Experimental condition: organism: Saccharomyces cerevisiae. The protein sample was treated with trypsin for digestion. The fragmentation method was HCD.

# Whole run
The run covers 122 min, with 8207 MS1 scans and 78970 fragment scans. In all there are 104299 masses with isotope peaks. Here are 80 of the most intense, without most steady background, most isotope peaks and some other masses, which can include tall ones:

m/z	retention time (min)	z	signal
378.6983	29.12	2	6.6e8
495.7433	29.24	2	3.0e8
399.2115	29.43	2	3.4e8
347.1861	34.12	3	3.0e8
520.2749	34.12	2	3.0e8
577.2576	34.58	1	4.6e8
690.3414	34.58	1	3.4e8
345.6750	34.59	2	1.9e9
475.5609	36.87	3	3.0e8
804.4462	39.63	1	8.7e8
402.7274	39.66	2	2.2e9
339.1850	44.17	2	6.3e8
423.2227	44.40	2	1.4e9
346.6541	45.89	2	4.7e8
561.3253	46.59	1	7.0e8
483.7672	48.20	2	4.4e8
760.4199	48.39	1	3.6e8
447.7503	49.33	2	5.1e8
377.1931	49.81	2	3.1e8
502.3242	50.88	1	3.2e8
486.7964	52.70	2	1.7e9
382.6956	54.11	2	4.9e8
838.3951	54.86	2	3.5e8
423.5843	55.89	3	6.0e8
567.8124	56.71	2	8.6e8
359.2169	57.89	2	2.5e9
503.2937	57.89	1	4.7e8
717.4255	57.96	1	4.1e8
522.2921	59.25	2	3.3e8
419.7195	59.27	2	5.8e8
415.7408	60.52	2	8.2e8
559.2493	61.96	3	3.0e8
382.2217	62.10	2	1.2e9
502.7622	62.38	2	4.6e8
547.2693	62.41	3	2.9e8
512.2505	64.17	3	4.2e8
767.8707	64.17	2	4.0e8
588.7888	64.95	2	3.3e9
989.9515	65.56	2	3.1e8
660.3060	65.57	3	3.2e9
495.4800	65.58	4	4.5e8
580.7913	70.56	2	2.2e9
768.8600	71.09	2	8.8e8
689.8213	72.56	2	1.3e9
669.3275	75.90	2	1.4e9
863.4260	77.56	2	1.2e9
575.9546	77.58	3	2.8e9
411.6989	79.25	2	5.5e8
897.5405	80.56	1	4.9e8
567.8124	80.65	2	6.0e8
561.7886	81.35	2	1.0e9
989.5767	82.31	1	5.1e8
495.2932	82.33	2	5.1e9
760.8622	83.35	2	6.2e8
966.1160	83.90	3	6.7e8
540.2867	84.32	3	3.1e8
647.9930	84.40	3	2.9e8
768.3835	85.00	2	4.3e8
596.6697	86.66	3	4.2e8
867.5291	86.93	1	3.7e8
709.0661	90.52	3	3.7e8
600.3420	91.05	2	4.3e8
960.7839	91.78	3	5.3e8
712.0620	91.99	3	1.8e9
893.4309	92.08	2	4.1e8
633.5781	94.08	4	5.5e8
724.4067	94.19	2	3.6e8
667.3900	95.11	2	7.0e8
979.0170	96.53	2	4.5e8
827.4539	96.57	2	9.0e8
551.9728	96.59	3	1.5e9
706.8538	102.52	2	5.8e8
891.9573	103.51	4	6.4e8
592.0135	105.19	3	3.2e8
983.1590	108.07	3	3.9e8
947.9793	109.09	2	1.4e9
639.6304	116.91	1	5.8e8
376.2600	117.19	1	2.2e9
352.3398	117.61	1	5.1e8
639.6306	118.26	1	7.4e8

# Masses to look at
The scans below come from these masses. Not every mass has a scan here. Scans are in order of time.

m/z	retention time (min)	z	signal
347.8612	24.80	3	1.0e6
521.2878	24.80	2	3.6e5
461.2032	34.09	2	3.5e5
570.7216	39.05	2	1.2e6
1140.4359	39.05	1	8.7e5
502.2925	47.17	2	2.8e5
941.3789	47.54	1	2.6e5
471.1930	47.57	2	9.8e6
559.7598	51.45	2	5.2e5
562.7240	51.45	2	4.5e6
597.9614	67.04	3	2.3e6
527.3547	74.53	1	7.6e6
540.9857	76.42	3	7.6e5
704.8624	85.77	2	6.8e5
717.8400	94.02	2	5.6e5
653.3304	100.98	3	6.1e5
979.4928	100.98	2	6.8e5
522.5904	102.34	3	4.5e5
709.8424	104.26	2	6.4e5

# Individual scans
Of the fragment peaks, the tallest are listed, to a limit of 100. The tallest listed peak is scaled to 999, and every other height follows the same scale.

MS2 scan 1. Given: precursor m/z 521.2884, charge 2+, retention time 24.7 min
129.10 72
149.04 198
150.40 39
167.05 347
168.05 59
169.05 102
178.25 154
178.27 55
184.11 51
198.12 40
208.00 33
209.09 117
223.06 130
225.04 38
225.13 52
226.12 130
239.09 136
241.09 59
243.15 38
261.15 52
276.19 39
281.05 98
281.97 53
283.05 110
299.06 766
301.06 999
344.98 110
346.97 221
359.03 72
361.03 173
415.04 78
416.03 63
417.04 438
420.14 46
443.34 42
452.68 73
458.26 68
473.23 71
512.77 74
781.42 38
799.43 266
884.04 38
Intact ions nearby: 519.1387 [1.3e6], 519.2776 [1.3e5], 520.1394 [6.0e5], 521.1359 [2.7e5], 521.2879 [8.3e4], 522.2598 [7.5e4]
Peptide: NKPTKPDNK
Confidence: probable
Assigned peaks: 799.43 [y7], 226.12 [b2-17], 512.77 [prec-17^2+], 129.10 [y1-18], 473.23 [y4], 261.15 [y2], 225.13 [b2-18], 243.15 [b2], 781.42 [b7]

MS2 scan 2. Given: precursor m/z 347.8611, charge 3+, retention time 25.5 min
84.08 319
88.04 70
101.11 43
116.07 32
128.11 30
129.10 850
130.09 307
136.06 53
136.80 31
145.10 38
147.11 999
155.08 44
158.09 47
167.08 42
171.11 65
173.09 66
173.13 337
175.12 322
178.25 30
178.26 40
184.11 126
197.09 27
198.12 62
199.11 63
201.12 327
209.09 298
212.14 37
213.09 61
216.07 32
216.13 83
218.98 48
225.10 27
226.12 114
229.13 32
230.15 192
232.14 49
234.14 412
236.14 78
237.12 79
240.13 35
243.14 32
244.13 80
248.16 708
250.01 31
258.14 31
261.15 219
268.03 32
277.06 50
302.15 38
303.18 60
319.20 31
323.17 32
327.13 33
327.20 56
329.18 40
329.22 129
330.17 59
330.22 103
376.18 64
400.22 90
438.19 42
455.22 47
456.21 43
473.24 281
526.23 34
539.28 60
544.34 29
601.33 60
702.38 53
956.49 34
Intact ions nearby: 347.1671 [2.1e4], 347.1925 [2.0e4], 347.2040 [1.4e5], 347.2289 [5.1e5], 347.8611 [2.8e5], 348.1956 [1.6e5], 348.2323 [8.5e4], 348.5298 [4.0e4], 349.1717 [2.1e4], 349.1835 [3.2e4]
The same neutral mass as scan 1, at another charge. Shared peaks include scan 1's b2, y2 and y4.
Peptide: NKPTKPDNK
Confidence: confident
Assigned peaks: 147.11 [y1], 129.10 [y1-18], 84.08 [imm K-17], 130.09 [y1-17], 473.24 [y4], 261.15 [y2], 226.12 [b2-17], 400.22 [y7^2+], 244.13 [y2-17], 237.12 [y4^2+], 88.04 [imm D], 376.18 [y3], 601.33 [y5], 539.28 [int. PTKPD], 327.20 [int. KPT], 702.38 [y6], 455.22 [y4-18], 456.21 [y4-17], 101.11 [imm K], 243.14 [b2], 323.17 [b3-17]

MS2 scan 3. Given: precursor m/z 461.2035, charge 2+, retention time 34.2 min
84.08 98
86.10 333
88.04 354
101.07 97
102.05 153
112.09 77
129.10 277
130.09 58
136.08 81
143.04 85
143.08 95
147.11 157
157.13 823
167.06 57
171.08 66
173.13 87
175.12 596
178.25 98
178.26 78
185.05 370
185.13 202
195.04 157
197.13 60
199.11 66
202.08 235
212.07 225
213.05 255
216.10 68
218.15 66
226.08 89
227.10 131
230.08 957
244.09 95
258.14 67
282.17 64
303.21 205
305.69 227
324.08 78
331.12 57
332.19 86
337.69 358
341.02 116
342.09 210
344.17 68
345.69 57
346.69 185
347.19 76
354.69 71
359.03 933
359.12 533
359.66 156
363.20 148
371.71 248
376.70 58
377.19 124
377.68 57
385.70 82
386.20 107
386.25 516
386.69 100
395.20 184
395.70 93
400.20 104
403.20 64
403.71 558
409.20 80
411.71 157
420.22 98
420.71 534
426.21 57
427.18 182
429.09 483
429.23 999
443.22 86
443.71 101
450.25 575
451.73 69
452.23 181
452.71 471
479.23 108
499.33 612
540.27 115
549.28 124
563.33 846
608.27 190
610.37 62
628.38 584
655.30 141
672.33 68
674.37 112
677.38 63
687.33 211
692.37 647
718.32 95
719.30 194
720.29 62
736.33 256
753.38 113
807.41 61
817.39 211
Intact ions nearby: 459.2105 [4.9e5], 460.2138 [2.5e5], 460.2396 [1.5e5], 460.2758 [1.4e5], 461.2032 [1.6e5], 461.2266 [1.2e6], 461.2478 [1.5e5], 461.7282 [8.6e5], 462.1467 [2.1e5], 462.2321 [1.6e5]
Peptide: SM[Oxidation]FNHNR
Confidence: probable
Assigned peaks: 175.12 [y1], 687.33 [y5], 540.27 [y4], 409.20 [y3-17], 112.09 [imm R-17], 344.17 [y5^2+], 171.08 [b2-64], 426.21 [y3]

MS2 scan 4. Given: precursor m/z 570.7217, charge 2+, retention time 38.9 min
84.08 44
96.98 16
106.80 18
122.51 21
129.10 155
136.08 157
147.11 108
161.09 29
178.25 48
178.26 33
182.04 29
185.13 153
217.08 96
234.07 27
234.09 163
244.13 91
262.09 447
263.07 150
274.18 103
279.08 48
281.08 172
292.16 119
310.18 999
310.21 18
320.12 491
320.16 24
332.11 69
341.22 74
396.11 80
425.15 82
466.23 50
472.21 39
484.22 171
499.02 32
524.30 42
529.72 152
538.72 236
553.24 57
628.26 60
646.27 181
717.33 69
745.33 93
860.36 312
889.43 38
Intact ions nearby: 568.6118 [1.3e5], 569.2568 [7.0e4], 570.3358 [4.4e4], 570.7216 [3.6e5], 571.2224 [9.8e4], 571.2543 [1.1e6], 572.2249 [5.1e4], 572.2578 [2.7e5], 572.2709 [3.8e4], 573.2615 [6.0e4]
Peptide: KDTEGDVDM[Oxidation]D
Confidence: probable
Assigned peaks: 860.36 [b8], 538.72 [prec-64^2+], 646.27 [b6], 281.08 [y2], 263.07 [y2-18], 217.08 [y2-64], 745.33 [b7], 244.13 [b2], 396.11 [y3], 717.33 [a7], 332.11 [y3-64], 628.26 [b6-18], 84.08 [imm K-17]

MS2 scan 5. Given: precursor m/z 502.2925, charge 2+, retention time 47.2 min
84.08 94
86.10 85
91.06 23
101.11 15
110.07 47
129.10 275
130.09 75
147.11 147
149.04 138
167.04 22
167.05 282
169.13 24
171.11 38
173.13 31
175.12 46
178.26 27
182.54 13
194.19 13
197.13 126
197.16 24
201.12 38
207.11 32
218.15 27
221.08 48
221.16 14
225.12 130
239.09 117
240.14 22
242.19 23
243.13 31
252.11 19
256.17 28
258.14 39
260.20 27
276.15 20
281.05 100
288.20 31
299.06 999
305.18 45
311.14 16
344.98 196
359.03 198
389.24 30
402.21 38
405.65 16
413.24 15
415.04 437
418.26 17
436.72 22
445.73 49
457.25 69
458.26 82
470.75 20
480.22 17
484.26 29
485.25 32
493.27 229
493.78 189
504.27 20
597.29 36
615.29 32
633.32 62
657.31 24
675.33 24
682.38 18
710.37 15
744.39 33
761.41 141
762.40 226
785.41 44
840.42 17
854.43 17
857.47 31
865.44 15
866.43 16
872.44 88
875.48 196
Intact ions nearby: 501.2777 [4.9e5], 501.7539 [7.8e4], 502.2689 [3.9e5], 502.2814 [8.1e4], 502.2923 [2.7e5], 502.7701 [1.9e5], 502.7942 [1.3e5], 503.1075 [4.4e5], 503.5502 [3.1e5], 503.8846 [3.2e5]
Peptide: KLESQLSAK
Confidence: confident
Assigned peaks: 129.10 [y1-18], 762.40 [y7], 875.48 [y8], 493.78 [prec-17^2+], 147.11 [y1], 84.08 [imm K-17], 86.10 [imm L/I], 458.26 [b4], 130.09 [y1-17], 305.18 [y3], 201.12 [y2-17], 744.39 [y7-18], 857.47 [b8], 218.15 [y2], 242.19 [b2], 682.38 [b6-17], 418.26 [y4], 101.11 [a1]

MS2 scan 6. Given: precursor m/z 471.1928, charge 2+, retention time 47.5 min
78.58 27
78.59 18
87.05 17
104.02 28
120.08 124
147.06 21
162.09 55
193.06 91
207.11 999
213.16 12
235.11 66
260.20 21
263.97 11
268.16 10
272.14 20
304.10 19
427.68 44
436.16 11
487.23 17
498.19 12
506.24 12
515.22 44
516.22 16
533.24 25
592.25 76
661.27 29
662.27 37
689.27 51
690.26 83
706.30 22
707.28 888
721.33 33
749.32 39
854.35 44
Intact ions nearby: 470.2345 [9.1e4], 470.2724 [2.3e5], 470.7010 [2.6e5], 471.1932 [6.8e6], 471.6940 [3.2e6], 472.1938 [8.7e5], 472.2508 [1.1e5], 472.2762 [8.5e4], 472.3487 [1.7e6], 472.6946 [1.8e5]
Peptide: SFN[+0.9840]RNEC[+71.0371]
Confidence: probable
Assigned peaks: 207.11 [a2], 707.28 [y5], 120.08 [imm F], 193.06 [y1], 690.26 [y5-17], 592.25 [y4], 235.11 [b2], 689.27 [y5-18], 427.68 [y6^2+], 515.22 [int. N[+0.9840]RNE], 854.35 [y6], 749.32 [b6], 721.33 [a6], 272.14 [int. N[+0.9840]R], 304.10 [y2-18], 87.05 [imm N], 506.24 [b4]

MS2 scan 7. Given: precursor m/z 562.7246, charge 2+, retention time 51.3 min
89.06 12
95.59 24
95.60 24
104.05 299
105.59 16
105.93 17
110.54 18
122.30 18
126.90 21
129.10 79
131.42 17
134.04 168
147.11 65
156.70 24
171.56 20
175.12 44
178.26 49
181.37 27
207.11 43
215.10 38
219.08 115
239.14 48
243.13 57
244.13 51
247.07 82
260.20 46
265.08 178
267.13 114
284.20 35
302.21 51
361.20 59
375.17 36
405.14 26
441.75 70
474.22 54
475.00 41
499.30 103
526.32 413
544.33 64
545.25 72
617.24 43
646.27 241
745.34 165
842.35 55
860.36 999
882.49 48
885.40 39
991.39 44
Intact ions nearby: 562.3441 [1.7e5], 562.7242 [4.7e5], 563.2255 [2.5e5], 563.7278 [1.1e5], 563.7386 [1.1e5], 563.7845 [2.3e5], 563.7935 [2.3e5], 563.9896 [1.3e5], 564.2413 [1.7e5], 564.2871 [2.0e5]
Relative to scan 4, this peptide measures about 15.99 Da lighter. Recurring here: that scan's b2, b6, b7 and b8. Moved by the same mass: scan 4's y2 to 265.08.
Peptide: KDTEGDVDMD
Confidence: confident
Assigned peaks: 860.36 [b8], 104.05 [imm M], 646.27 [b6], 265.08 [y2], 134.04 [y1], 745.34 [b7], 247.07 [y2-18], 842.35 [b8-18], 474.22 [b4], 244.13 [b2], 215.10 [int. DV]

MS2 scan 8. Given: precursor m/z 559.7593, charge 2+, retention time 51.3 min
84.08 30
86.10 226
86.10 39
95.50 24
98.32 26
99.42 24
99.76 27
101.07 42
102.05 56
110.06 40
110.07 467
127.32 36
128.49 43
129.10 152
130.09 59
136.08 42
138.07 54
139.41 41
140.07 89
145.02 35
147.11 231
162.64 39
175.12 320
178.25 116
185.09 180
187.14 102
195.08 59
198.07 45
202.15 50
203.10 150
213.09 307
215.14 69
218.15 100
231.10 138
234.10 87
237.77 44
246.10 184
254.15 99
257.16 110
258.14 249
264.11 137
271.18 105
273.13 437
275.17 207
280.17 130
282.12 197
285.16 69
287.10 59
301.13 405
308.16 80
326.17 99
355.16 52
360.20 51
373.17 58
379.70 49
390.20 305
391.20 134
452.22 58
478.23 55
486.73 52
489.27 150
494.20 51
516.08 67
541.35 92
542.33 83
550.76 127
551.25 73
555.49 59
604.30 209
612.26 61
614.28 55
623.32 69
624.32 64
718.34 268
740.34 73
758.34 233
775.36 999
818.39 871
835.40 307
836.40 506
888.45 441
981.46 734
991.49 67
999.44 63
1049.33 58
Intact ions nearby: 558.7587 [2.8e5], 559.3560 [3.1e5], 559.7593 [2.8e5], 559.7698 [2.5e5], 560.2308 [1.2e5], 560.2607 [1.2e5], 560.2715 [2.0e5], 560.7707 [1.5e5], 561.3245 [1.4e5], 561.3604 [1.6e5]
Peptide: HYGSWQGQR
Confidence: probable
Assigned peaks: 818.39 [y7], 981.46 [y8], 110.07 [imm H], 273.13 [a2], 301.13 [b2], 175.12 [y1], 550.76 [prec-18^2+], 551.25 [prec-17^2+], 360.20 [y3], 101.07 [imm Q], 136.08 [imm Y]

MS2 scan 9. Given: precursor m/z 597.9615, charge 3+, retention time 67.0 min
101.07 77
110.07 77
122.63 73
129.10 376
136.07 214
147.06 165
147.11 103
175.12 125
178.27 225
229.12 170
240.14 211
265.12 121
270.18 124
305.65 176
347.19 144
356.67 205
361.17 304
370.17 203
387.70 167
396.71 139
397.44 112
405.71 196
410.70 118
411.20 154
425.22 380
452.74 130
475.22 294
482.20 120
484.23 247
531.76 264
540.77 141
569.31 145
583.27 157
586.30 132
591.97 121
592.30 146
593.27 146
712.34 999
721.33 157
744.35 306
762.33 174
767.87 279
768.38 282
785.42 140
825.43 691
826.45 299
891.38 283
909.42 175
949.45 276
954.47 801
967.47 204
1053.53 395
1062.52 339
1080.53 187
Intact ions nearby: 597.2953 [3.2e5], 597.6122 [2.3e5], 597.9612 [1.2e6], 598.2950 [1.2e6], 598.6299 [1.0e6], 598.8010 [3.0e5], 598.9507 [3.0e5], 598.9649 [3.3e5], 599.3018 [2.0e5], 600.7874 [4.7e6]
Peptide: EKSEHQVELIC[+71.0371]SYR
Confidence: probable
Assigned peaks: 712.34 [y5], 954.47 [y7], 825.43 [y6], 1053.53 [y8], 425.22 [y3], 1062.52 [b9-18], 361.17 [b6-18^2+], 475.22 [b8-18^2+], 767.87 [y12^2+], 949.45 [b8-18], 531.76 [b9-18^2+], 484.23 [b8^2+], 136.07 [imm Y], 240.14 [b2-18], 356.67 [y5^2+], 370.17 [b6^2+], 1080.53 [b9], 229.12 [int. VE], 721.33 [b6-18], 593.27 [b5-18], 540.77 [b9^2+], 175.12 [y1], 482.20 [int. SEHQ], 410.70 [b7-18^2+], 110.07 [imm H], 101.07 [imm Q]

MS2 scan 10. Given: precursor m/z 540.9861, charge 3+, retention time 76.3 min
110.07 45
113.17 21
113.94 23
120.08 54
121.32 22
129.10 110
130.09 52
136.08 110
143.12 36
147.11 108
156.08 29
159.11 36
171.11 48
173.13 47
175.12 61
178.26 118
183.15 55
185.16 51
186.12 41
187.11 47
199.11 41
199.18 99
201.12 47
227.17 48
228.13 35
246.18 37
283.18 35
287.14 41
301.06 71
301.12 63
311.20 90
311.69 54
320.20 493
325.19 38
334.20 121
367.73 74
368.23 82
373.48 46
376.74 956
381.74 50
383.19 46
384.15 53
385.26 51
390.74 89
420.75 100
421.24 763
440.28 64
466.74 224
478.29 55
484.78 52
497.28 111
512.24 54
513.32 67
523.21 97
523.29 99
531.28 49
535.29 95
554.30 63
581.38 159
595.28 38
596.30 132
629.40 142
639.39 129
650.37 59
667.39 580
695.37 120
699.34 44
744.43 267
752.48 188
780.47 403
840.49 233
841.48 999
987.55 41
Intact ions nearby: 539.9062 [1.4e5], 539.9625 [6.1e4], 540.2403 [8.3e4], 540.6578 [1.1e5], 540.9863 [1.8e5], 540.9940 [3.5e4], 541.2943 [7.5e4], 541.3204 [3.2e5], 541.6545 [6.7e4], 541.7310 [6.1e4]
Peptide: RKPDGILPN[Deamidated]GLNVVK
Confidence: probable
Assigned peaks: 841.48 [y8], 421.24 [y8^2+], 667.39 [b6], 780.47 [b7], 744.43 [y7], 752.48 [a7], 629.40 [y6], 596.30 [int. PN[Deamidated]GLNV], 334.20 [b6^2+], 497.28 [b4], 129.10 [y1-18], 147.11 [y1], 199.18 [int. IL-28], 390.74 [b7^2+], 554.30 [b5], 650.37 [b6-17], 130.09 [y1-17], 381.74 [b7-18^2+], 227.17 [int. IL], 171.11 [int. GI], 173.13 [y3^2+], 383.19 [int. PDGI], 325.19 [b6-18^2+], 246.18 [y2], 143.12 [int. GI-28], 228.13 [int. LN]

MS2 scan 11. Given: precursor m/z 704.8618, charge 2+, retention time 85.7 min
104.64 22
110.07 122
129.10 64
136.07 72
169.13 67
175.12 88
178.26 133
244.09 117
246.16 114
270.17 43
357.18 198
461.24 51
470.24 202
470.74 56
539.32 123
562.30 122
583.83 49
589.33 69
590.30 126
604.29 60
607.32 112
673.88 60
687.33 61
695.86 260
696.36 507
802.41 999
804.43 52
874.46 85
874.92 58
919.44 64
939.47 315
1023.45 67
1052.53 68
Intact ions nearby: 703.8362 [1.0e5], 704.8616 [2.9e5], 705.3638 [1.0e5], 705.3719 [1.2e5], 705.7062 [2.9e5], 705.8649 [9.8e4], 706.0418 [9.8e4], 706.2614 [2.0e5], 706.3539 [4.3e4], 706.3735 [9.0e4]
Peptide: QDLLHPTAASEAR
Confidence: confident
Assigned peaks: 802.41 [y8], 696.36 [prec-17^2+], 939.47 [y9], 695.86 [prec-18^2+], 470.24 [y9^2+], 357.18 [b3], 590.30 [b5-17], 110.07 [imm H], 244.09 [b2], 246.16 [y2], 607.32 [b5], 175.12 [y1], 1052.53 [y10], 461.24 [y9-18^2+]

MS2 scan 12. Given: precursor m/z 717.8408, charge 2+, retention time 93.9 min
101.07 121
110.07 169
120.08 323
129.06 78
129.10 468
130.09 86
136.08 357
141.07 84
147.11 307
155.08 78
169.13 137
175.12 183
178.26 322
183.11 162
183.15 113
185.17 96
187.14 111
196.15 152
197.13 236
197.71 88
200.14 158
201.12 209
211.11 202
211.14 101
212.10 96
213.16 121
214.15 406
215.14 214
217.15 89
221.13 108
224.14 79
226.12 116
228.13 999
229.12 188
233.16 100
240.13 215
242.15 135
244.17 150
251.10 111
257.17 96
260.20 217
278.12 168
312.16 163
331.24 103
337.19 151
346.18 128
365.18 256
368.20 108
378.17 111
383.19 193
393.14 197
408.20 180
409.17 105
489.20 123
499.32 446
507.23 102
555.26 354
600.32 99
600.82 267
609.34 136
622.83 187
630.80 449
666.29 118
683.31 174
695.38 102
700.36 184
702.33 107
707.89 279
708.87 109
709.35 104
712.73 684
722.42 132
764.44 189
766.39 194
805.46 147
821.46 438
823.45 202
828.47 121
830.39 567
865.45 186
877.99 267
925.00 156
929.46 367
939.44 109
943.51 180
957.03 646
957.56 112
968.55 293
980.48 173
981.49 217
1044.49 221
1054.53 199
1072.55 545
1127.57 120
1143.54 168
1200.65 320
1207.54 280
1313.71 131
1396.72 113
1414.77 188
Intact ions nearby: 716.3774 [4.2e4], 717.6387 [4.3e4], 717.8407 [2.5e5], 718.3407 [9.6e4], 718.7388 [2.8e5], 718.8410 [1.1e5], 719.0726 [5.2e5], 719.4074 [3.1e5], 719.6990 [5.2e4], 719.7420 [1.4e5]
Peptide: INYDVFQFM[Oxidation]NK
Confidence: confident
Assigned peaks: 228.13 [b2], 830.39 [y6], 129.10 [y1-18], 929.46 [y7], 136.08 [imm Y], 555.26 [y4], 120.08 [imm F], 147.11 [y1], 1207.54 [y9], 1044.49 [y8], 211.11 [b2-17], 393.14 [int. NYD], 766.39 [y6-64], 865.45 [y7-64], 408.20 [y3], 683.31 [y5], 980.48 [y8-64], 1143.54 [y9-64], 200.14 [a2], 489.20 [b4-17], 101.07 [imm Q], 666.29 [y5-17], 378.17 [int. YDV], 130.09 [y1-17]

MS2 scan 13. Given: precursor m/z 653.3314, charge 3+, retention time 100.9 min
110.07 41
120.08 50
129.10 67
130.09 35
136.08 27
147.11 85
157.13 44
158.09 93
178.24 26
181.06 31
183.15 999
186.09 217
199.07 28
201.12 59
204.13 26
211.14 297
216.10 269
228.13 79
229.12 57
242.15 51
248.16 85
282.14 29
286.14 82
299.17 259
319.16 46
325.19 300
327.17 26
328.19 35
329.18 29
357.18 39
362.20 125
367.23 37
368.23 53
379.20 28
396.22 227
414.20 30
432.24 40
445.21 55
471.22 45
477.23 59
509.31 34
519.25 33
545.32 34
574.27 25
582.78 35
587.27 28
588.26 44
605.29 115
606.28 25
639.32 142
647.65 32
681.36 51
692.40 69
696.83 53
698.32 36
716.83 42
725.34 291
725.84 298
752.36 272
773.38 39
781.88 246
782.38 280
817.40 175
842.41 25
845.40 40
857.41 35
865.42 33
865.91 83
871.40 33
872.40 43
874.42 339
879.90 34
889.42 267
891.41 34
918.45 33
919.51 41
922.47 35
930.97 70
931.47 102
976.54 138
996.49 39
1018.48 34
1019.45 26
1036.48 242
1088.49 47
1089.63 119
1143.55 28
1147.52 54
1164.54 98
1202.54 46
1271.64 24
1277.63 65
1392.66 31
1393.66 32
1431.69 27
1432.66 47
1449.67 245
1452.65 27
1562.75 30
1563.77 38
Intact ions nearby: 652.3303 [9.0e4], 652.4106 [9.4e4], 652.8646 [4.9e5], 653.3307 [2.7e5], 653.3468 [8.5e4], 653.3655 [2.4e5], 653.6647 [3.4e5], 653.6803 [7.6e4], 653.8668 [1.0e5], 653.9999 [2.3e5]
Peptide: PINAIGDLQFHFQDNTK
Confidence: confident
Assigned peaks: 183.15 [a2], 874.42 [y15^2+], 325.19 [b3], 725.84 [y12^2+ 13C], 211.14 [b2], 725.34 [y12^2+], 782.38 [y13^2+ 13C], 752.36 [y6], 216.10 [int. NT], 889.42 [y7], 299.17 [int. INA], 781.88 [y13^2+], 1449.67 [y12], 1036.48 [y8], 396.22 [b4], 186.09 [int. NA], 817.40 [y14^2+], 639.32 [y10^2+], 362.20 [y3], 605.29 [y5], 931.47 [y16^2+ 13C], 1164.54 [y9], 158.09 [int. NA-28], 248.16 [y2], 147.11 [y1], 865.91 [y15-17^2+], 286.14 [int. IGD], 228.13 [int. IN], 930.97 [y16^2+], 129.10 [y1-18], 1277.63 [y10], 477.23 [y4], 201.12 [int. DL-28], 229.12 [int. DL], 445.21 [y7^2+], 1147.52 [y9-17], 368.23 [a4], 696.83 [y11^2+], 242.15 [int. LQ], 681.36 [b7], 120.08 [imm F], 1432.66 [y12-17], 588.26 [y5-17], 872.40 [y7-17], 716.83 [y12-17^2+], 110.07 [imm H], 357.18 [int. DLQ], 773.38 [y13-17^2+], 582.78 [y9^2+], 130.09 [y1-17], 509.31 [b5], 1018.48 [y8-18], 865.42 [y15-18^2+], 871.40 [y7-18], 647.65 [prec-17^3+], 1393.66 [y11 13C], 1392.66 [y11], 1562.75 [y13], 414.20 [int. GDLQ], 587.27 [y5-18], 379.20 [b4-17], 574.27 [y9-17^2+]

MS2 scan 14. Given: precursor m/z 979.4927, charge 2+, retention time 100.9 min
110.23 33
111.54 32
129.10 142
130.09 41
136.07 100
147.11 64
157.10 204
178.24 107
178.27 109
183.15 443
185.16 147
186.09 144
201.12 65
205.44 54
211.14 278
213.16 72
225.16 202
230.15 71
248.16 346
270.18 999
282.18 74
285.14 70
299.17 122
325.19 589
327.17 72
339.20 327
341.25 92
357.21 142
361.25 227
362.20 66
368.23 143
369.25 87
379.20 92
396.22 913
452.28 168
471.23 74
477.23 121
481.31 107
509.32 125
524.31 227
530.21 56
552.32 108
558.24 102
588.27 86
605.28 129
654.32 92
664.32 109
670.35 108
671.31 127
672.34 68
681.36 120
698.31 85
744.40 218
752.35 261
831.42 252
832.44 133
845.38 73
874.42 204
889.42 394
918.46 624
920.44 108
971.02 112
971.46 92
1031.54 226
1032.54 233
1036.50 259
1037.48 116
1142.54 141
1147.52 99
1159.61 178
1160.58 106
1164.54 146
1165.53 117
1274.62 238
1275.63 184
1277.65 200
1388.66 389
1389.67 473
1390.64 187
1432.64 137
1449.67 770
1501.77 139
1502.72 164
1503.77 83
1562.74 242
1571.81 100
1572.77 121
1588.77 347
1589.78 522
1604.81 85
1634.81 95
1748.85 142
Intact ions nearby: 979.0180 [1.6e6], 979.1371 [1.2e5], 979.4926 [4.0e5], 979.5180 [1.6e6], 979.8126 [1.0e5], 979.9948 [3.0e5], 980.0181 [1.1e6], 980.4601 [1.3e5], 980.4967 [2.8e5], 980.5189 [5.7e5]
The same neutral mass as scan 13, in a different charge state and at about the same time. The peaks in common include that scan's y6, y7, y8, y9, y10, y12, y13 and y15^2+.
Peptide: PINAIGDLQFHFQDNTK
Confidence: confident
Assigned peaks: 396.22 [b4], 1449.67 [y12], 325.19 [b3], 183.15 [a2], 889.42 [y7], 248.16 [y2], 211.14 [b2], 752.35 [y6], 1036.50 [y8], 1562.74 [y13], 874.42 [y15^2+], 1277.65 [y10], 1164.54 [y9], 129.10 [y1-18], 1432.64 [y12-17], 605.28 [y5], 509.32 [b5], 299.17 [int. INA], 477.23 [y4], 681.36 [b7], 664.32 [b7-17], 481.31 [a5], 1147.52 [y9-17], 379.20 [b4-17], 588.27 [y5-17], 230.15 [y2-18], 362.20 [y3], 147.11 [y1], 130.09 [y1-17]

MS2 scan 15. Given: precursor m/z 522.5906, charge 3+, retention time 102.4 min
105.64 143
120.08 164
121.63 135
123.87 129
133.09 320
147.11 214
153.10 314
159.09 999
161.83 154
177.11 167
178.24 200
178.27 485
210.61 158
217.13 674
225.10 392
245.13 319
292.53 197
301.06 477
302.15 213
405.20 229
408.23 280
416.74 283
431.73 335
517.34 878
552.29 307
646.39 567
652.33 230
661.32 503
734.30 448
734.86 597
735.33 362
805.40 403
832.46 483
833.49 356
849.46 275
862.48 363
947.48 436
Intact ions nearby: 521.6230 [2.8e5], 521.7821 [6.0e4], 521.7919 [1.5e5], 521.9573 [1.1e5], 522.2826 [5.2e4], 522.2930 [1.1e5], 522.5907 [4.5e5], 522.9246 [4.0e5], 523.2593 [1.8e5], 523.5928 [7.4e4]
Peptide: PFGMWDWETLRK
Confidence: confident
Assigned peaks: 159.09 [imm W], 517.34 [y4], 217.13 [a2], 734.86 [y11^2+], 646.39 [y5], 661.32 [y10^2+], 832.46 [y6], 734.30 [b6], 947.48 [y7], 245.13 [b2], 416.74 [y6^2+], 408.23 [y6-17^2+], 147.11 [y1], 302.15 [b3], 120.08 [imm F]

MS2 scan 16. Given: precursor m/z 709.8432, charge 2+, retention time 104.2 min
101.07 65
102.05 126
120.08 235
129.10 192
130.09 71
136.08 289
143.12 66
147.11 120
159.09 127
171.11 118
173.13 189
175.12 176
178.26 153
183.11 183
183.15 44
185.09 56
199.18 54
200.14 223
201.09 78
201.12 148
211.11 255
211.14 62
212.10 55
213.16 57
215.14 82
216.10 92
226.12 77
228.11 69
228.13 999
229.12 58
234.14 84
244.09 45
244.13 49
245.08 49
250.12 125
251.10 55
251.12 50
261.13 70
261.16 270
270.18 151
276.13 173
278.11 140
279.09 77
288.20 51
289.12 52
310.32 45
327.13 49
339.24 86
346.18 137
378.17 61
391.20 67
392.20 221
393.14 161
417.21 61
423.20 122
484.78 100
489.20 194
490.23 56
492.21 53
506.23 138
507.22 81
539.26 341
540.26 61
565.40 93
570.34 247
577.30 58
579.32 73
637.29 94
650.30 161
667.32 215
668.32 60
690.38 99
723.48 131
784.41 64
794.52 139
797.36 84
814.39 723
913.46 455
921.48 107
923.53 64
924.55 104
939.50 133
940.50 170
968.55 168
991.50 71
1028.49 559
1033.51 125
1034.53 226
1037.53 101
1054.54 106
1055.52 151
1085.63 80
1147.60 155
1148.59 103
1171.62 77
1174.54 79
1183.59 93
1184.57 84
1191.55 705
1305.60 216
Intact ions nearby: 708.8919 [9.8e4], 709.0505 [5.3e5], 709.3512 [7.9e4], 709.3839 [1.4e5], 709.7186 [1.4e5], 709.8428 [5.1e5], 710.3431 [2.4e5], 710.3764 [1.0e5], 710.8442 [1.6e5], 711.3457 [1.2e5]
Relative to scan 12, the neutral mass is about 16.00 Da lighter. The peaks in common include that scan's b2 and y1. Shifted by that mass: that scan's y3 to 392.20, y4 to 539.26, y5 to 667.32, y6 to 814.39, y7 to 913.46.
Peptide: INYDVFQFMNK
Confidence: confident
Assigned peaks: 228.13 [b2], 814.39 [y6], 1191.55 [y9], 1028.49 [y8], 913.46 [y7], 539.26 [y4], 136.08 [imm Y], 261.16 [y2], 211.11 [b2-17], 120.08 [imm F], 200.14 [a2], 392.20 [y3], 1305.60 [y10], 667.32 [y5], 489.20 [b4-17], 129.10 [y1-18], 276.13 [int. FQ], 393.14 [int. NYD], 650.30 [y5-17], 278.11 [int. NY], 506.23 [b4], 250.12 [int. NY-28], 423.20 [int. FQF], 147.11 [y1], 130.09 [y1-17], 391.20 [b3], 101.07 [imm Q], 378.17 [int. YDV], 490.23 [int. DVFQ], 492.21 [int. NYDV], 244.13 [y2-17]

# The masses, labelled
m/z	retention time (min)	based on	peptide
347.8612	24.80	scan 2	NKPTKPDNK
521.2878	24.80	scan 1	NKPTKPDNK
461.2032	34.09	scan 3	SM[Oxidation]FNHNR
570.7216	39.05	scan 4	KDTEGDVDM[Oxidation]D
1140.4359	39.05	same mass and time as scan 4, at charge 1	KDTEGDVDM[Oxidation]D
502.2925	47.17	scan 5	KLESQLSAK
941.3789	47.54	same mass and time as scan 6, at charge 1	SFN[+0.9840]RNEC[+71.0371]
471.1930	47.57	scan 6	SFN[+0.9840]RNEC[+71.0371]
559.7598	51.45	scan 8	HYGSWQGQR
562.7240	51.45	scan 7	KDTEGDVDMD
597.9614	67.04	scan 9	EKSEHQVELIC[+71.0371]SYR
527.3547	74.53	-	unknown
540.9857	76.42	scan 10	RKPDGILPN[Deamidated]GLNVVK
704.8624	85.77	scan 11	QDLLHPTAASEAR
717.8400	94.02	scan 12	INYDVFQFM[Oxidation]NK
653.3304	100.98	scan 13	PINAIGDLQFHFQDNTK
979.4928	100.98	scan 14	PINAIGDLQFHFQDNTK
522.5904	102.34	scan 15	PFGMWDWETLRK
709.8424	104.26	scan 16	INYDVFQFMNK